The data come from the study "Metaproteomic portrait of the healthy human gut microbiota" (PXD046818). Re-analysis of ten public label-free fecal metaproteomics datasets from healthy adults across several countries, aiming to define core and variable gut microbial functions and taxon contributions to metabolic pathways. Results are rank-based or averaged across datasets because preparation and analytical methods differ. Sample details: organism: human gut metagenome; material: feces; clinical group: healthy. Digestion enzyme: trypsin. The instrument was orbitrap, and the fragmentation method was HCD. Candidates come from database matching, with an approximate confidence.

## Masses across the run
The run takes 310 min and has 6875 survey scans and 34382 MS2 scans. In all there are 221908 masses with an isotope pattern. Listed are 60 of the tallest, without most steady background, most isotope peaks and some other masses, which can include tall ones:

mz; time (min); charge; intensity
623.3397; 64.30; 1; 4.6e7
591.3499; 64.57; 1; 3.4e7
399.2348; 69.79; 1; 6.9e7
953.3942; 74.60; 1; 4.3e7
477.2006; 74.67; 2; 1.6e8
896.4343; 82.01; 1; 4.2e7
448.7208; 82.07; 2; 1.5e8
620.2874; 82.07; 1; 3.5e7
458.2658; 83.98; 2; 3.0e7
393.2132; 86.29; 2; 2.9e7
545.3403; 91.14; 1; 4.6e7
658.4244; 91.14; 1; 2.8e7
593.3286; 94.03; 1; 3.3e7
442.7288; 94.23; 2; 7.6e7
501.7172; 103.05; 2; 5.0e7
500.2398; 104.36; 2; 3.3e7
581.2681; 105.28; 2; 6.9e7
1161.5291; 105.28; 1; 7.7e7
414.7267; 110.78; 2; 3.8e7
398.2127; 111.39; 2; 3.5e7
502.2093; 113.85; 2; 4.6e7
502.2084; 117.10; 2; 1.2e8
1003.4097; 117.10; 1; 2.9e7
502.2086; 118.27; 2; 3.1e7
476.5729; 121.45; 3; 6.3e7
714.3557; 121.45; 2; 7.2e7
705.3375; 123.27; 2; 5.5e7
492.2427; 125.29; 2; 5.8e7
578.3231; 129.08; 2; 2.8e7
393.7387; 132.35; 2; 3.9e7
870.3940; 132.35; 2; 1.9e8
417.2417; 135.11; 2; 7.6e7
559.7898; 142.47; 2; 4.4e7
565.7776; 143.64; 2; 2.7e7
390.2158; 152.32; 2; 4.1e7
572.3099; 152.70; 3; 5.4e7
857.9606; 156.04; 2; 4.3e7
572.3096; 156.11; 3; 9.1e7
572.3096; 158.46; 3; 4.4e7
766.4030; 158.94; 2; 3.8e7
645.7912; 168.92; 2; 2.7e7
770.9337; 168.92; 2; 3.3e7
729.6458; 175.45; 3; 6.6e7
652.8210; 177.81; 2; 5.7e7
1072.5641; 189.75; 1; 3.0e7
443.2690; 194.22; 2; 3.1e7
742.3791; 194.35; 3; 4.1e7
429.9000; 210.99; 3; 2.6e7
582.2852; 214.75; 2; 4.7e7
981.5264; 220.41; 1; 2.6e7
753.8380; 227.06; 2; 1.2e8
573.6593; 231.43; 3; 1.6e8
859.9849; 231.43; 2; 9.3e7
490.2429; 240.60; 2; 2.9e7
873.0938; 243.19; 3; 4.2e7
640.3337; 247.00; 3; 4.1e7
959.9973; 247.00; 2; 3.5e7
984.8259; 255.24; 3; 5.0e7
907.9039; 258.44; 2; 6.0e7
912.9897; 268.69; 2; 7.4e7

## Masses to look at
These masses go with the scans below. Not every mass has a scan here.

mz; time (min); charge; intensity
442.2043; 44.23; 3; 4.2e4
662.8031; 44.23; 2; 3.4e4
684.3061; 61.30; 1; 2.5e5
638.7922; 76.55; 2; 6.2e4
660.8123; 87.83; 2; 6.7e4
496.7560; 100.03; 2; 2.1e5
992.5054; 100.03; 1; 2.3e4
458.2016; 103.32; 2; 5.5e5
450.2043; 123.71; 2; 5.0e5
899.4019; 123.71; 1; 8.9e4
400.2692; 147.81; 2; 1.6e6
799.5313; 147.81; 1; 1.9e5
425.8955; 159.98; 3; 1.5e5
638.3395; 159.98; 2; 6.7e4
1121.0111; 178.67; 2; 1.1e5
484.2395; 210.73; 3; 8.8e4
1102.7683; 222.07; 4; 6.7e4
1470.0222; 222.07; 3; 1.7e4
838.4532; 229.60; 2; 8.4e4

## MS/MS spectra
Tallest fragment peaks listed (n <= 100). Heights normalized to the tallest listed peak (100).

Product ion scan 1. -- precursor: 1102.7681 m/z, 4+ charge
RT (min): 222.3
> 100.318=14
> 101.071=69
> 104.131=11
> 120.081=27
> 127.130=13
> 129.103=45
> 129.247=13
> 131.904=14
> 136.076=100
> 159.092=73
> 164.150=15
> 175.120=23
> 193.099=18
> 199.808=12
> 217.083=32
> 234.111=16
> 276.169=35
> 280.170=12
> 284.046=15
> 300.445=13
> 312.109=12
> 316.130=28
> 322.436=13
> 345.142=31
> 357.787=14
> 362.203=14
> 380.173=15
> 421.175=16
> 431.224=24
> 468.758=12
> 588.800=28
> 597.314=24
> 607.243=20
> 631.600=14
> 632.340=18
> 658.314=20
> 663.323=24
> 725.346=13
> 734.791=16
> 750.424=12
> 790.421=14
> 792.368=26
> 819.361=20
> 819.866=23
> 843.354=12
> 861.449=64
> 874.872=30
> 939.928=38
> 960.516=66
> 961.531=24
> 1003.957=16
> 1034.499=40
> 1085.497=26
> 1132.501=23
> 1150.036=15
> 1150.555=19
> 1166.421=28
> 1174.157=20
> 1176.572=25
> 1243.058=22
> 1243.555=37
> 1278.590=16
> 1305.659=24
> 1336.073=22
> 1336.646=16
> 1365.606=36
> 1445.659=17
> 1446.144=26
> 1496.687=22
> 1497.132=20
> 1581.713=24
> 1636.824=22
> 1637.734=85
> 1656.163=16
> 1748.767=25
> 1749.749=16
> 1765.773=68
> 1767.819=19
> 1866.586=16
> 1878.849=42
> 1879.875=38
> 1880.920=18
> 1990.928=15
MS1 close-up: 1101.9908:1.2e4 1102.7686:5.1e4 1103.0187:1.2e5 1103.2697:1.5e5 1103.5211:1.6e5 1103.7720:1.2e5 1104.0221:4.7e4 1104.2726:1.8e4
Top hit: LGFKGETQVTDQLTGYGQWEYQIQGNTSEDNKENSWTR (prob. 99%)
Peak assignments: imm(Q) = 101.071 | imm(F) = 120.081 | imm(Y) = 136.076 | imm(W) = 159.092 | y1 = 175.120 | int(TD) = 217.083 | y2 = 276.169 | int(WE) = 316.130 | int(TDQ) = 345.142 | int(EYQ) = 421.175 | b8^2+ = 431.224 | b11^2+ = 588.800 | b6 = 632.340 | y5 = 663.323 | y6 = 792.368 | y14^2+ = 819.361 | y14^2+ M+1 = 819.866 | b8 = 861.449 | y15-NH3^2+ = 874.872 | y16^2+ = 939.928 | b9 = 960.516 | y17^2+ = 1003.957 | y8 = 1034.499 | y18^2+ = 1085.497 | y9-NH3 = 1132.501 | y19^2+ = 1150.036 | b11 = 1176.572 | y20^2+ = 1243.058 | y20^2+ M+1 = 1243.555 | y10 = 1278.590 | y11 = 1365.606 | y24^2+ = 1445.659 | y14 = 1637.734 | y15-NH3 = 1748.767 | y15 = 1765.773 | y16 = 1878.849 | y32-H2O^2+ = 1879.875

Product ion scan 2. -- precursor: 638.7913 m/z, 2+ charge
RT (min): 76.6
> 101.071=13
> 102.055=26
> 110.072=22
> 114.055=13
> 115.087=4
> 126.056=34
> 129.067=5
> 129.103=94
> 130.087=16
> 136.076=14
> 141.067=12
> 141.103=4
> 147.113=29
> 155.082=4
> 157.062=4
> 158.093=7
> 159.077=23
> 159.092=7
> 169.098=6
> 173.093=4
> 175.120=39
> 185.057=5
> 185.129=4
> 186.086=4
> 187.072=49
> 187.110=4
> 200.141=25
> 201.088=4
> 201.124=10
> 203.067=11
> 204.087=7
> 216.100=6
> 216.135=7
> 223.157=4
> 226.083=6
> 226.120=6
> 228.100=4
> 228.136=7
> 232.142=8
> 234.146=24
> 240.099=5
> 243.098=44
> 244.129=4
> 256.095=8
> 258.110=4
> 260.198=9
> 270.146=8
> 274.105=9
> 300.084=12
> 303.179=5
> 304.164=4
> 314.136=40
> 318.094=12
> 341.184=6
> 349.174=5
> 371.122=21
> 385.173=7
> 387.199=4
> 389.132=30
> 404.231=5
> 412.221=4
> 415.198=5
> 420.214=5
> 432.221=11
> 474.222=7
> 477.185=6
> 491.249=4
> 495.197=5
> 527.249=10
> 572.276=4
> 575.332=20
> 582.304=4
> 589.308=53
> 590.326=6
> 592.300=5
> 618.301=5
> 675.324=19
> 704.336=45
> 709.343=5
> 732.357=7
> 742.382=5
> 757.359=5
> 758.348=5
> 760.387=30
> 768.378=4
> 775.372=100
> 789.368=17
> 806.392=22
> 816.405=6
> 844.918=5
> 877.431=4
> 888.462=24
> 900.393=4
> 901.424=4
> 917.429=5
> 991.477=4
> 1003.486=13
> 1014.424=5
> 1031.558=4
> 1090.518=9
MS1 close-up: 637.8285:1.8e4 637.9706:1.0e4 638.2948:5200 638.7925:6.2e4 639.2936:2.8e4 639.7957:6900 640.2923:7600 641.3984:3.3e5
Top hit: ADSDIADGQTQR (prob. 99%)
Peak assignments: imm(Q) = 101.071 | y1-NH3 = 158.093 | a2 = 159.077 | y1 = 175.120 | b2 = 187.072 | b3-H2O = 256.095 | b3 = 274.105 | int(DSD-H2O) = 300.084 | y2 = 303.179 | int(DSD) = 318.094 | b4-H2O = 371.122 | y3-NH3 = 387.199 | b4 = 389.132 | y3 = 404.231 | int(GQTQ) = 415.198 | y5-NH3 = 572.276 | y5 = 589.308 | y6 = 704.336 | y7-H2O = 757.359 | y7-NH3 = 758.348 | y7 = 775.372 | y8 = 888.462 | y9 = 1003.486 | y10 = 1090.518

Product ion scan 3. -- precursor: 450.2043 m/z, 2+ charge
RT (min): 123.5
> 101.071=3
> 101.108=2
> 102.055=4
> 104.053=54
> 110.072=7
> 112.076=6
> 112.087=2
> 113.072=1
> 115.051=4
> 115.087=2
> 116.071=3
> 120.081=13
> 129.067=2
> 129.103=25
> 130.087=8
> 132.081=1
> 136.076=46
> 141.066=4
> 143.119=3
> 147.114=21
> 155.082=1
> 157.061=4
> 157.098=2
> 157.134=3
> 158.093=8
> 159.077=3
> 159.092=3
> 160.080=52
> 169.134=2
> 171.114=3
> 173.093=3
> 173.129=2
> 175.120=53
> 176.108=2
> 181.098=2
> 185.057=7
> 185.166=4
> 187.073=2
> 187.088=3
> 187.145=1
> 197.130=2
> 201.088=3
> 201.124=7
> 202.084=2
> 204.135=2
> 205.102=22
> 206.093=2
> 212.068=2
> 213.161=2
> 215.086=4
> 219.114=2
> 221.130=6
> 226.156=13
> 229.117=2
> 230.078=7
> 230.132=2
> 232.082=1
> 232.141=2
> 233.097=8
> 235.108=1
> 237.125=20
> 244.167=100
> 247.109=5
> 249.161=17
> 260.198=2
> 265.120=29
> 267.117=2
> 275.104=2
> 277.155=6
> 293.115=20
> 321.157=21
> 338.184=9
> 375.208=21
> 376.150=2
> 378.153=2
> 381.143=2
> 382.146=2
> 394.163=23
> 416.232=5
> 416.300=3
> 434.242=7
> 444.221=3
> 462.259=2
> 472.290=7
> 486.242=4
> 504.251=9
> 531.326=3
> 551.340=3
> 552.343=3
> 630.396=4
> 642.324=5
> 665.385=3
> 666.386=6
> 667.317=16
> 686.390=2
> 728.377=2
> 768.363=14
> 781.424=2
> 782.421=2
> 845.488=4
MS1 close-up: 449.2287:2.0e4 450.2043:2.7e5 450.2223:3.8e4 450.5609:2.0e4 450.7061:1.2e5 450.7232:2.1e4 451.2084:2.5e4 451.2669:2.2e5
Top hit: MTYEMPK (prob. 99%)
Peak assignments: imm(K) = 101.108 | imm(E) = 102.055 | imm(M) = 104.053 | y1-H2O = 129.103 | y1-NH3 = 130.087 | imm(Y) = 136.076 | y1 = 147.114 | a2 = 205.102 | b2-H2O = 215.086 | y2-H2O = 226.156 | b2 = 233.097 | y2 = 244.167 | y3 = 375.208 | int(TYE-H2O) = 376.150 | b3-H2O = 378.153 | int(TYE) = 394.163 | y4-H2O = 486.242 | y4 = 504.251 | y5 = 667.317 | y6 = 768.363

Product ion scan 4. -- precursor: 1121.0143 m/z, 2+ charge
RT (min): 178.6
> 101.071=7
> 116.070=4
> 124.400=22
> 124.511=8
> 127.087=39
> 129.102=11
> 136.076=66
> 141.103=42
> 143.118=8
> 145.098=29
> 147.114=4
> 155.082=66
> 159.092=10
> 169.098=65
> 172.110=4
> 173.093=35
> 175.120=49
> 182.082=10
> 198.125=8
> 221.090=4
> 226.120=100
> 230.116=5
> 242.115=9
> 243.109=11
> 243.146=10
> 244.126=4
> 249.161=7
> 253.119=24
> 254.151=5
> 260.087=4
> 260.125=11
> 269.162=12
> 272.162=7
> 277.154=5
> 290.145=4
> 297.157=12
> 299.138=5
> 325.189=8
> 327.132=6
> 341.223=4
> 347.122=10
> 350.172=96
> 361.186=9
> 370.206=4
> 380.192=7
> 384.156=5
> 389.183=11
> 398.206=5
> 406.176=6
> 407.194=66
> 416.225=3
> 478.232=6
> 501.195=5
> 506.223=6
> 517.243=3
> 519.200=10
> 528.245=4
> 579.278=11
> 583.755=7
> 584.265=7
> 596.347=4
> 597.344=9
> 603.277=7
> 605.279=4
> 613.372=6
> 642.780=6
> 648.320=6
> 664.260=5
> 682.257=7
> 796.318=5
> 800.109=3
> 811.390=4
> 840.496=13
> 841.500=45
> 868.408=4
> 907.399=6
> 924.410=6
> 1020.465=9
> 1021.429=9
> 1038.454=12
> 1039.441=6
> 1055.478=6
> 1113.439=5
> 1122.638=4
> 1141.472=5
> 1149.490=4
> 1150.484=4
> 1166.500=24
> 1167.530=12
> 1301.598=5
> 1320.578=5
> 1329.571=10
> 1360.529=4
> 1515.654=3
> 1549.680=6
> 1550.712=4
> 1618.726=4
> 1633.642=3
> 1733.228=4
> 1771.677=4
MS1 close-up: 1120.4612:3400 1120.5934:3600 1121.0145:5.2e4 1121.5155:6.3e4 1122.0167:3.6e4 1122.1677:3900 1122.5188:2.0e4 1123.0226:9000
Top hit: TASSGDYNKNQYYGITAGPAY (prob. 99%)
Peak assignments: imm(Q) = 101.071 | imm(Y) = 136.076 | int(PA-CO) = 141.103 | a2 = 145.098 | b2-H2O = 155.082 | int(PA) = 169.098 | b2 = 173.093 | y1 = 182.082 | int(AGP) = 226.120 | int(TAG) = 230.116 | b3-H2O = 242.115 | int(NQ) = 243.109 | int(NK) = 243.146 | y2 = 253.119 | int(GIT-H2O) = 254.151 | int(SGD) = 260.087 | b3 = 260.125 | int(GIT) = 272.162 | int(AGPA) = 297.157 | int(YY-CO) = 299.138 | int(YY) = 327.132 | int(SSGD) = 347.122 | y3 = 350.172 | int(YYG) = 384.156 | y4-H2O = 389.183 | int(NQY) = 406.176 | y4 = 407.194 | y5 = 478.232 | b6-H2O = 501.195 | b6 = 519.200 | y6 = 579.278 | b11^2+ = 583.755 | b7-H2O = 664.260 | b8 = 796.318 | b9 = 924.410 | b10-NH3 = 1021.429 | b10 = 1038.454 | b11-NH3 = 1149.490 | b11-NH3 M+1 = 1150.484 | b11 = 1166.500 | b12 = 1329.571 | b14 = 1549.680

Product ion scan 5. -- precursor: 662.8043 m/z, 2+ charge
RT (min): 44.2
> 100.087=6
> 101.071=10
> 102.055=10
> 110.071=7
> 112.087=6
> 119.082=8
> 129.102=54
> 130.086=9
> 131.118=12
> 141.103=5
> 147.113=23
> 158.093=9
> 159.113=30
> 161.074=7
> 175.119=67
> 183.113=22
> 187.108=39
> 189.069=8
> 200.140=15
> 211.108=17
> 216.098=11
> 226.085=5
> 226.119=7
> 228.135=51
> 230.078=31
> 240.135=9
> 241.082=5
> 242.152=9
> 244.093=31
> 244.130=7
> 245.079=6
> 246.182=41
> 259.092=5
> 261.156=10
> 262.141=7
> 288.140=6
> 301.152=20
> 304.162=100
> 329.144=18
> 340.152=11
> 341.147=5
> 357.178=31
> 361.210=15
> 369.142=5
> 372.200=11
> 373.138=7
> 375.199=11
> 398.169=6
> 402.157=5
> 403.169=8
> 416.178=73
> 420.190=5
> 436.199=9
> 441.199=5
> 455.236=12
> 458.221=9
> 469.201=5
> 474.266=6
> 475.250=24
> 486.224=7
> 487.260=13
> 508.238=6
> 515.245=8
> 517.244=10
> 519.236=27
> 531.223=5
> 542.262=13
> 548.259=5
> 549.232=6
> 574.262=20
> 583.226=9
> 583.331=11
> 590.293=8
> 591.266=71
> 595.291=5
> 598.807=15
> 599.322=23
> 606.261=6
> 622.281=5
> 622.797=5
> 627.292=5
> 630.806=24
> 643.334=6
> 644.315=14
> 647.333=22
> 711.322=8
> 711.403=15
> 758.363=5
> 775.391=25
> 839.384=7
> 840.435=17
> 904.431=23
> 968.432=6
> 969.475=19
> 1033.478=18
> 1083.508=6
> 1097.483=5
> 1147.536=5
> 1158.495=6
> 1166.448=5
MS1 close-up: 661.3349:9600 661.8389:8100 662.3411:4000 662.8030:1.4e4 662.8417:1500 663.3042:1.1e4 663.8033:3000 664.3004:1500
Top hit: LNEEQKM[+15.9949]NM[+15.9949]R (prob. 99%)
Peak assignments: imm(Q) = 101.071 | imm(E) = 102.055 | imm(R-NH3) = 112.087 | y1-NH3 = 158.093 | y1 = 175.119 | a2 = 200.140 | b2-NH3 = 211.108 | b2 = 228.135 | b3-NH3 = 340.152 | b3 = 357.178 | y3-CH4SO = 372.200 | y6^2+ = 420.190 | y3 = 436.199 | b4-NH3 = 469.201 | b4 = 486.224 | y8-CH4SO^2+ = 517.244 | y4-CH4SO = 519.236 | y8^2+ = 549.232 | y9-CH4SO^2+ = 574.262 | y4 = 583.226 | y9^2+ = 606.261 | prec-CH4SO^2+ = 630.806 | y5-CH4SO = 647.333 | y5 = 711.322 | y6-CH4SO = 775.391 | y6 = 839.384 | y7-CH4SO = 904.431 | y7 = 968.432 | y8-CH4SO = 1033.478 | y8 = 1097.483

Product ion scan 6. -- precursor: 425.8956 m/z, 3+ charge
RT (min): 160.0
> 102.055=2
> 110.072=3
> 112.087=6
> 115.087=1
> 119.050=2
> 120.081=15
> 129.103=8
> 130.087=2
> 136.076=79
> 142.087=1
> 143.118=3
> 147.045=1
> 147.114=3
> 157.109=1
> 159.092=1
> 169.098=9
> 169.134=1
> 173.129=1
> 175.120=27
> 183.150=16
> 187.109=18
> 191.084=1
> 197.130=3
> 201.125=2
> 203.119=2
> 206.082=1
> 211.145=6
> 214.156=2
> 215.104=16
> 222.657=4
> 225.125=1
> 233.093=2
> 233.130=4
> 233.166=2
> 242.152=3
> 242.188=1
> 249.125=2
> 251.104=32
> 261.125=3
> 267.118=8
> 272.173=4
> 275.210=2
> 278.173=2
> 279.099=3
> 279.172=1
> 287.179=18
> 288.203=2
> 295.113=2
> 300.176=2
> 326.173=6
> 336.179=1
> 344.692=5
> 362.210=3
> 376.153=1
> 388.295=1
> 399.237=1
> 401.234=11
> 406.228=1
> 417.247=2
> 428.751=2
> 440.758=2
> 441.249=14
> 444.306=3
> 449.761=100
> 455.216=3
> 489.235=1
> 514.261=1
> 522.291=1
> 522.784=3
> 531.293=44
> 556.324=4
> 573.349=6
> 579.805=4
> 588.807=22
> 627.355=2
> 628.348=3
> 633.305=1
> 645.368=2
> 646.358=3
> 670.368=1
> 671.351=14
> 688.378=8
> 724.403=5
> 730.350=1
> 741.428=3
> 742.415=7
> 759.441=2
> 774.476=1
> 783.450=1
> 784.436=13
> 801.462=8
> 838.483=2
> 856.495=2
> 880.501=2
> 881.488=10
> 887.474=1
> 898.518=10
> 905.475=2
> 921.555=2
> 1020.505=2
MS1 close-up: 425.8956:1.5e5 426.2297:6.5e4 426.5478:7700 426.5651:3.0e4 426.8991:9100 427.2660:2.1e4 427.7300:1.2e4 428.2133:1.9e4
Top hit: VDYPLDELRR (prob. 99%)
Peak assignments: imm(E) = 102.055 | imm(R-NH3) = 112.087 | imm(Y) = 136.076 | y1-H2O = 157.109 | y1 = 175.120 | int(PL-CO) = 183.150 | a2 = 187.109 | int(PL) = 211.145 | b2 = 215.104 | y3^2+ = 222.657 | int(YP-CO) = 233.130 | int(DY-CO) = 251.104 | int(YP) = 261.125 | y4-H2O^2+ = 278.173 | int(DY) = 279.099 | y4^2+ = 287.179 | y7^3+ = 300.176 | int(PLD) = 326.173 | y5-NH3^2+ = 336.179 | y5^2+ = 344.692 | int(DYP) = 376.153 | int(ELR) = 399.237 | y6^2+ = 401.234 | y7-H2O^2+ = 440.758 | y7-NH3^2+ = 441.249 | y3 = 444.306 | y7^2+ = 449.761 | int(PLDE) = 455.216 | int(DYPL) = 489.235 | int(DELR) = 514.261 | y8-H2O^2+ = 522.291 | y8-NH3^2+ = 522.784 | y8^2+ = 531.293 | y4-NH3 = 556.324 | y4 = 573.349 | y9-H2O^2+ = 579.805 | y9^2+ = 588.807 | y5-H2O = 670.368 | y5-NH3 = 671.351 | y5 = 688.378 | int(PLDELR) = 724.403 | y6-H2O = 783.450 | y6-NH3 = 784.436 | y6 = 801.462 | y7-H2O = 880.501 | y7-NH3 = 881.488 | y7 = 898.518

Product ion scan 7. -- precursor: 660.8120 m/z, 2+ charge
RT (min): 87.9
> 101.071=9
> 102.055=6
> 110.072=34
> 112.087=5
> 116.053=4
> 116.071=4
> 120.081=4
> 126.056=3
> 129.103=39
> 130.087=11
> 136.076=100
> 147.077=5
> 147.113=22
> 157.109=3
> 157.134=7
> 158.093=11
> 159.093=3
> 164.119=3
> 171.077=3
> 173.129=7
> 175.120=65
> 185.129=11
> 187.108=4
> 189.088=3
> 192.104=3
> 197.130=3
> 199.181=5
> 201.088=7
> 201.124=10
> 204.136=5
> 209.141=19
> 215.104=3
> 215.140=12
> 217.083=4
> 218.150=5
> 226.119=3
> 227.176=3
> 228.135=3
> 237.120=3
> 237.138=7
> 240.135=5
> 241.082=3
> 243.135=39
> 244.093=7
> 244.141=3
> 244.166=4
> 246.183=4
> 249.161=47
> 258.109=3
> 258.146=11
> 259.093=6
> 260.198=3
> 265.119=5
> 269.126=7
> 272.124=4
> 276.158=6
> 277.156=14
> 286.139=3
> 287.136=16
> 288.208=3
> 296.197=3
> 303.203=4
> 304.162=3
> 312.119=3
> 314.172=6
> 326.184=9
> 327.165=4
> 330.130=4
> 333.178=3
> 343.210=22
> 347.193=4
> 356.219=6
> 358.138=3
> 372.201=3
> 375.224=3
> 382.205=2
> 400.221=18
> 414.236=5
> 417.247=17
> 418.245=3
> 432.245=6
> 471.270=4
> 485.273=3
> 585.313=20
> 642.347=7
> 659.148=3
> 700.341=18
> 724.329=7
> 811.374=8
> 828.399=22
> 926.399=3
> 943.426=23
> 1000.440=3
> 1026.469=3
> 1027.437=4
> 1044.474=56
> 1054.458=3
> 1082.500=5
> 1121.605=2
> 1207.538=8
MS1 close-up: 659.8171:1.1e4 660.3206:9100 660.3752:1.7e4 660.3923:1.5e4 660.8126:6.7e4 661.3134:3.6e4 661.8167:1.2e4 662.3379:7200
Top hit: LYTDQDNQPAR (prob. 99%)
Peak assignments: imm(Q) = 101.071 | imm(R-NH3) = 112.087 | imm(Y) = 136.076 | y1-H2O = 157.109 | y1-NH3 = 158.093 | y1 = 175.120 | int(TD-CO) = 189.088 | int(TD) = 217.083 | int(QP) = 226.119 | int(DQ) = 244.093 | a2 = 249.161 | int(YT) = 265.119 | b2 = 277.156 | y3-NH3 = 326.184 | y3 = 343.210 | int(QDN) = 358.138 | y4 = 471.270 | y5 = 585.313 | y6 = 700.341 | y7-NH3 = 811.374 | y7 = 828.399 | y8-NH3 = 926.399 | y8 = 943.426 | y9-H2O = 1026.469 | y9 = 1044.474 | y10 = 1207.538

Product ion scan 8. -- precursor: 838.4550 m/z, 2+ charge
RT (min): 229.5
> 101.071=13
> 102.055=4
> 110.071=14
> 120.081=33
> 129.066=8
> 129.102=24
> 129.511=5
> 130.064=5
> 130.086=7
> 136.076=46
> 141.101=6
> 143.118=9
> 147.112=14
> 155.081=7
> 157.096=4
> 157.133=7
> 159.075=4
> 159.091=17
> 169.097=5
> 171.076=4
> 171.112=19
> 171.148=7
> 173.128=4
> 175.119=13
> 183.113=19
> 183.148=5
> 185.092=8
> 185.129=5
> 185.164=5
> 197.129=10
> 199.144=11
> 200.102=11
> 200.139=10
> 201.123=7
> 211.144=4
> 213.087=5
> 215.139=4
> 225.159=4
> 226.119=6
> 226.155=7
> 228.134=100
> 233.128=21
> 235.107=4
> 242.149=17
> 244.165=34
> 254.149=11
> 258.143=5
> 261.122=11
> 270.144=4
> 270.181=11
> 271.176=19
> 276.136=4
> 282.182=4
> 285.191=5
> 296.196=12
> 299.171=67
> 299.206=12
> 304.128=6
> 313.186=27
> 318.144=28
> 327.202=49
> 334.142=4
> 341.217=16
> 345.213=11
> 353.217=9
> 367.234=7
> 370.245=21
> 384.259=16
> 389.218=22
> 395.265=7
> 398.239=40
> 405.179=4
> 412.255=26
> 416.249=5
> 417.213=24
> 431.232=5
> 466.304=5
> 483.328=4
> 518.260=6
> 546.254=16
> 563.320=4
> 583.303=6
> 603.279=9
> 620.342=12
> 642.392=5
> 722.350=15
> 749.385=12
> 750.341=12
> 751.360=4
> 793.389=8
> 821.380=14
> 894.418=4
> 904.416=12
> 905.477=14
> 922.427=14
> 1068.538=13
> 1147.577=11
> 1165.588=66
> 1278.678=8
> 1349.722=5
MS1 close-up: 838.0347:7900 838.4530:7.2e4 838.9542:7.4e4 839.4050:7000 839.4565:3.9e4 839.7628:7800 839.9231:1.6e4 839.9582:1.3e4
Top hit: GAVVALPYGVEGFATPK (prob. 99%)
Peak assignments: a2 = 101.071 | imm(E) = 102.055 | imm(F) = 120.081 | b2 = 129.066 | y1-H2O = 129.102 | y1-NH3 = 130.086 | imm(Y) = 136.076 | y1 = 147.112 | a3 = 200.139 | y2-H2O = 226.155 | b3 = 228.134 | y2 = 244.165 | int(ATP) = 270.144 | int(AVV) = 270.181 | int(GFA) = 276.136 | int(ALP) = 282.182 | a4 = 299.206 | int(PYG) = 318.144 | b4 = 327.202 | int(EGF) = 334.142 | int(AVVA) = 341.217 | y3 = 345.213 | a5 = 370.245 | b5 = 398.239 | int(EGFA) = 405.179 | y4 = 416.249 | int(PYGV) = 417.213 | int(LPYG) = 431.232 | int(PYGVE) = 546.254 | y5 = 563.320 | y11^2+ = 583.303 | int(PYGVEG) = 603.279 | y6 = 620.342 | y7 = 749.385 | y9 = 905.477 | y10 = 1068.538 | y11-H2O = 1147.577 | y11 = 1165.588 | y12 = 1278.678 | y13 = 1349.722

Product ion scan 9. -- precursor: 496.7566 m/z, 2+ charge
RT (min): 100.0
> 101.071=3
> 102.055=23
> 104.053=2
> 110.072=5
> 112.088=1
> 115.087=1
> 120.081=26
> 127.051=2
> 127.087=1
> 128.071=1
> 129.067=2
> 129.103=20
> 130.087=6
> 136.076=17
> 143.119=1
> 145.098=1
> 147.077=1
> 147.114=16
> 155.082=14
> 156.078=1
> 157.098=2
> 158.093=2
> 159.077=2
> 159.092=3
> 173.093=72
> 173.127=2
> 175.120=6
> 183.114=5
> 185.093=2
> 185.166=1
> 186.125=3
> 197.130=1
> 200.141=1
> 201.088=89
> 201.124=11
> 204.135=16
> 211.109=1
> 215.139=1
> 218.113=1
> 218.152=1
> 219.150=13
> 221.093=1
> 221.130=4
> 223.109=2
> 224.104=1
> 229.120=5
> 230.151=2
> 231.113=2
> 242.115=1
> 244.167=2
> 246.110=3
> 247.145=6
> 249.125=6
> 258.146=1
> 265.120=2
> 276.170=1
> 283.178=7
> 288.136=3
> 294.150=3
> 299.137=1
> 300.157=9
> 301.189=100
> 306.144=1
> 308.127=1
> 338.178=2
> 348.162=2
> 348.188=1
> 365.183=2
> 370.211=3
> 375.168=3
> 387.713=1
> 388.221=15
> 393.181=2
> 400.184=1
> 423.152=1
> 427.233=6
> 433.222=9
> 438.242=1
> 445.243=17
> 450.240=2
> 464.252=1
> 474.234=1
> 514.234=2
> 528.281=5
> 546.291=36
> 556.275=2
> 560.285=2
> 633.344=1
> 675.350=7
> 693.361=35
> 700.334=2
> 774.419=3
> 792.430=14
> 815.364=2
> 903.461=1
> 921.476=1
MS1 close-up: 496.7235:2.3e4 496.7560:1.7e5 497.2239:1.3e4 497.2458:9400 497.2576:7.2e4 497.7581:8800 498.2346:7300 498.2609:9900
Top hit: AEVFTGSPGK (prob. 99%)
Peak assignments: imm(E) = 102.055 | imm(F) = 120.081 | int(PG-CO) = 127.087 | y1-H2O = 129.103 | y1-NH3 = 130.087 | y1 = 147.114 | int(PG) = 155.082 | int(SP-CO) = 157.098 | int(TG) = 159.077 | a2 = 173.093 | int(SP) = 185.093 | y2-H2O = 186.125 | b2 = 201.088 | int(EV-CO) = 201.124 | y2 = 204.135 | int(EV-H2O) = 211.109 | int(VF-CO) = 219.150 | int(FT-CO) = 221.130 | int(GSP-H2O) = 224.104 | int(EV) = 229.120 | int(FT-H2O) = 231.113 | int(GSP) = 242.115 | int(TGS) = 246.110 | int(VF) = 247.145 | int(FT) = 249.125 | y3-H2O = 283.178 | int(FTG-H2O) = 288.136 | int(GSPG) = 299.137 | b3 = 300.157 | y3 = 301.189 | int(FTG) = 306.144 | y7-H2O^2+ = 338.178 | y4-H2O = 370.211 | y8-H2O^2+ = 387.713 | y4 = 388.221 | int(FTGS) = 393.181 | y5-H2O = 427.233 | y5 = 445.243 | y6-H2O = 528.281 | y6 = 546.291 | y7-H2O = 675.350 | y7 = 693.361 | y8-H2O = 774.419 | y8 = 792.430 | y9-H2O = 903.461 | y9 = 921.476

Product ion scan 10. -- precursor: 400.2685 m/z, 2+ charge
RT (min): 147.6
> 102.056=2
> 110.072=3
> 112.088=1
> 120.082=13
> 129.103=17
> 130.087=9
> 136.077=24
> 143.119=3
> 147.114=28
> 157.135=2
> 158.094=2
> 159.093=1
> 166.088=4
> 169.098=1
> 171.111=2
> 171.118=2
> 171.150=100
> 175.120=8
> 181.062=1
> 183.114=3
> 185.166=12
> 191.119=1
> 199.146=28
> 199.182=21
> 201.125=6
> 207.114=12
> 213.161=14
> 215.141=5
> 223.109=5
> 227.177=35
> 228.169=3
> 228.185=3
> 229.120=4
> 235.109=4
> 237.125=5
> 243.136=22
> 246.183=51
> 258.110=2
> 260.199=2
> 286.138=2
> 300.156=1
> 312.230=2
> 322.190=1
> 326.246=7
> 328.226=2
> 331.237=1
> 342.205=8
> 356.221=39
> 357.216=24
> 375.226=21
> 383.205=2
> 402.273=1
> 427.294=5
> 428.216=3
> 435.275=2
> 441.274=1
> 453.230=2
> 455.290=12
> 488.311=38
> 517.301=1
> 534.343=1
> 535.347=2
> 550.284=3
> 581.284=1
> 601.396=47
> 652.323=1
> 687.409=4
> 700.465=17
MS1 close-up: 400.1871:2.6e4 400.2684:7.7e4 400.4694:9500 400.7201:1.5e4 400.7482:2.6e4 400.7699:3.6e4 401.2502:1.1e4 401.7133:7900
Top hit: VVILEVK (prob. 99%)
Peak assignments: imm(E) = 102.056 | y1-H2O = 129.103 | y1-NH3 = 130.087 | y1 = 147.114 | a2 = 171.150 | int(VI-CO) = 185.166 | b2 = 199.146 | int(IL-CO) = 199.182 | int(EV-CO) = 201.125 | int(VI) = 213.161 | int(LE-CO) = 215.141 | int(IL) = 227.177 | int(EV) = 229.120 | int(LE) = 243.136 | y2 = 246.183 | b3 = 312.230 | int(VIL) = 326.246 | int(LEV) = 342.205 | int(ILE) = 356.221 | y3-H2O = 357.216 | y3 = 375.226 | int(VILE) = 455.290 | y4 = 488.311 | y5 = 601.396 | y6 = 700.465

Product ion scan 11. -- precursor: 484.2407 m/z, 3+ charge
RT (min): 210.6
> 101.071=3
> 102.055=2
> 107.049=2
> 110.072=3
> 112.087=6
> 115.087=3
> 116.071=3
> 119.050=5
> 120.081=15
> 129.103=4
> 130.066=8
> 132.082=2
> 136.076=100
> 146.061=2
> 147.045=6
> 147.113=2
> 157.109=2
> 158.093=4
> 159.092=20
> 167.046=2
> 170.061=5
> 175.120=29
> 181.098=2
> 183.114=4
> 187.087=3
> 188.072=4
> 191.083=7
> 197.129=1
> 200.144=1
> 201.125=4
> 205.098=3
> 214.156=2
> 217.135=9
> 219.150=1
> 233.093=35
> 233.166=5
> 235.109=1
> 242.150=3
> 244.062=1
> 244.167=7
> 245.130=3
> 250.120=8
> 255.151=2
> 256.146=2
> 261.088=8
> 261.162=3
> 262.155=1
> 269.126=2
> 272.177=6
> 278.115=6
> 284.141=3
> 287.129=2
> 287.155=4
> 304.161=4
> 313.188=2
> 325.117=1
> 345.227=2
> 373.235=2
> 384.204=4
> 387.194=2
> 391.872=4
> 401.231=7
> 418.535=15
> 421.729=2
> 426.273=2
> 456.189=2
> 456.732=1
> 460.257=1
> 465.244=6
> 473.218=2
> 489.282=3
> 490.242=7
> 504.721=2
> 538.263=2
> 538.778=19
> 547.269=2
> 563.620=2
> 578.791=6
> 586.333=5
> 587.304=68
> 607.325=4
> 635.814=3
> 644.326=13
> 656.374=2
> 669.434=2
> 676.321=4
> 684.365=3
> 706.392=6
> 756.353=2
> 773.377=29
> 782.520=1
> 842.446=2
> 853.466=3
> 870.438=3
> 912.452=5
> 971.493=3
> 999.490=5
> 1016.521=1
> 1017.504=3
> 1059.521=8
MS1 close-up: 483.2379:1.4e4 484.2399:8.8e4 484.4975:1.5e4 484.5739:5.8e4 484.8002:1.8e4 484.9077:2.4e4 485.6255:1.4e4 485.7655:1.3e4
Top hit: YNPFRPWWER (prob. 99%)
Peak assignments: imm(E) = 102.055 | imm(R-NH3) = 112.087 | imm(F) = 120.081 | imm(Y) = 136.076 | y1-H2O = 157.109 | y1-NH3 = 158.093 | imm(W) = 159.092 | y1 = 175.120 | int(PF-CO) = 217.135 | int(PF) = 245.130 | a2 = 250.120 | int(PW-CO) = 256.146 | b2-NH3 = 261.088 | b2 = 278.115 | int(PW) = 284.141 | y2 = 304.161 | y5^2+ = 387.194 | y8^3+ = 391.872 | int(PFR) = 401.231 | y6-NH3^2+ = 456.732 | y6^2+ = 465.244 | y3-NH3 = 473.218 | y3 = 490.242 | y7^2+ = 538.778 | y8-NH3^2+ = 578.791 | y8^2+ = 587.304 | y9-NH3^2+ = 635.814 | y9^2+ = 644.326 | y4 = 676.321 | int(PFRPW) = 684.365 | y5-NH3 = 756.353 | y5 = 773.377 | y6-NH3 = 912.452 | y7-NH3 = 1059.521

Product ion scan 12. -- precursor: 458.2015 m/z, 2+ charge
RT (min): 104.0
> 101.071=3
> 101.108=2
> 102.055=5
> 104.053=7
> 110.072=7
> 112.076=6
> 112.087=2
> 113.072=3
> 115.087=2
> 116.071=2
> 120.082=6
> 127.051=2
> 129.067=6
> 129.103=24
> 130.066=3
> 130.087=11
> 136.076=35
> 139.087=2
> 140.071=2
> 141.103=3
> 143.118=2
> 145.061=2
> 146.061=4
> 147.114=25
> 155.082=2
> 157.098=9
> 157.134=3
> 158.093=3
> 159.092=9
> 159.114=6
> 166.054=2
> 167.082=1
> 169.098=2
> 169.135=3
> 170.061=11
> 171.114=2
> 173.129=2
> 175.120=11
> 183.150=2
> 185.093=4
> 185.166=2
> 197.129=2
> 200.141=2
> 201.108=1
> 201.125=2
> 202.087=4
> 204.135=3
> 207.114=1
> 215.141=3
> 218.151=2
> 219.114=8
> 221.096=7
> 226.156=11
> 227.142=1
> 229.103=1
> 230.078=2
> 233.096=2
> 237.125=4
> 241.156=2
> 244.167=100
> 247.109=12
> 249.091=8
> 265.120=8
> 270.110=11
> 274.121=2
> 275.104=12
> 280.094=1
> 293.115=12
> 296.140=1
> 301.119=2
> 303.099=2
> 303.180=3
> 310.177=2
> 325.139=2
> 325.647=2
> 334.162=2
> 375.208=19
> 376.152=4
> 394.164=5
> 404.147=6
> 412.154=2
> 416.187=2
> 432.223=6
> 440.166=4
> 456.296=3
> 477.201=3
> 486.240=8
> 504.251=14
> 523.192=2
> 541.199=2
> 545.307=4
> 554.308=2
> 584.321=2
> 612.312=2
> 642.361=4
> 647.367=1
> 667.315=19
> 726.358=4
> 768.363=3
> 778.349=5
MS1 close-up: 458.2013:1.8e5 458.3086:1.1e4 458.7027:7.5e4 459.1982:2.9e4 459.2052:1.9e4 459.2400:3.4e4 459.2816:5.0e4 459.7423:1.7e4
Relative to scan 3, this peptide measures about 15.99 Da heavier. Shared peaks include that scan's y1, y2, y3, y4, y5 and y6. Shifted by that mass: that scan's b2 to 249.091.
Top hit: M[+15.9949]TYEMPK (prob. 99%)
Peak assignments: imm(K) = 101.108 | imm(E) = 102.055 | imm(M) = 104.053 | y1-H2O = 129.103 | y1-NH3 = 130.087 | imm(Y) = 136.076 | y1 = 147.114 | b2-CH4SO = 185.093 | int(MP-CO) = 201.108 | a2 = 221.096 | y2-H2O = 226.156 | y2-NH3 = 227.142 | int(MP) = 229.103 | int(TY-CO) = 237.125 | y2 = 244.167 | int(TY-H2O) = 247.109 | b2 = 249.091 | int(TY) = 265.120 | int(YE-H2O) = 275.104 | int(YE) = 293.115 | y5-NH3^2+ = 325.647 | y5^2+ = 334.162 | y3 = 375.208 | int(TYE-H2O) = 376.152 | int(TYE) = 394.164 | b3 = 412.154 | b4-CH4SO = 477.201 | y4-H2O = 486.240 | y4 = 504.251 | b4-H2O = 523.192 | b4 = 541.199 | y5 = 667.315 | y6 = 768.363

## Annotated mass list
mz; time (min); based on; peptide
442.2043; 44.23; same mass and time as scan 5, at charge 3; LNEEQKM[+15.9949]NM[+15.9949]R
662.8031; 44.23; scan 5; LNEEQKM[+15.9949]NM[+15.9949]R
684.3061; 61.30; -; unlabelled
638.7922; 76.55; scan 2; ADSDIADGQTQR
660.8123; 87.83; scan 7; LYTDQDNQPAR
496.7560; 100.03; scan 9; AEVFTGSPGK
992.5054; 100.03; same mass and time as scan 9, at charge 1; AEVFTGSPGK
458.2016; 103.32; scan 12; M[+15.9949]TYEMPK
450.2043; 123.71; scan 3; MTYEMPK
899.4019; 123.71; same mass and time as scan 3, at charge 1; MTYEMPK
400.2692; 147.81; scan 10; VVILEVK
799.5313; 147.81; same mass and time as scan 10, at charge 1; VVILEVK
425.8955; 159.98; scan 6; VDYPLDELRR
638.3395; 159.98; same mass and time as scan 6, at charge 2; VDYPLDELRR
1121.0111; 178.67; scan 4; TASSGDYNKNQYYGITAGPAY
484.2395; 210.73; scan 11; YNPFRPWWER
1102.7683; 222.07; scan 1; LGFKGETQVTDQLTGYGQWEYQIQGNTSEDNKENSWTR
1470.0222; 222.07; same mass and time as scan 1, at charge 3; LGFKGETQVTDQLTGYGQWEYQIQGNTSEDNKENSWTR
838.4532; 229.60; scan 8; GAVVALPYGVEGFATPK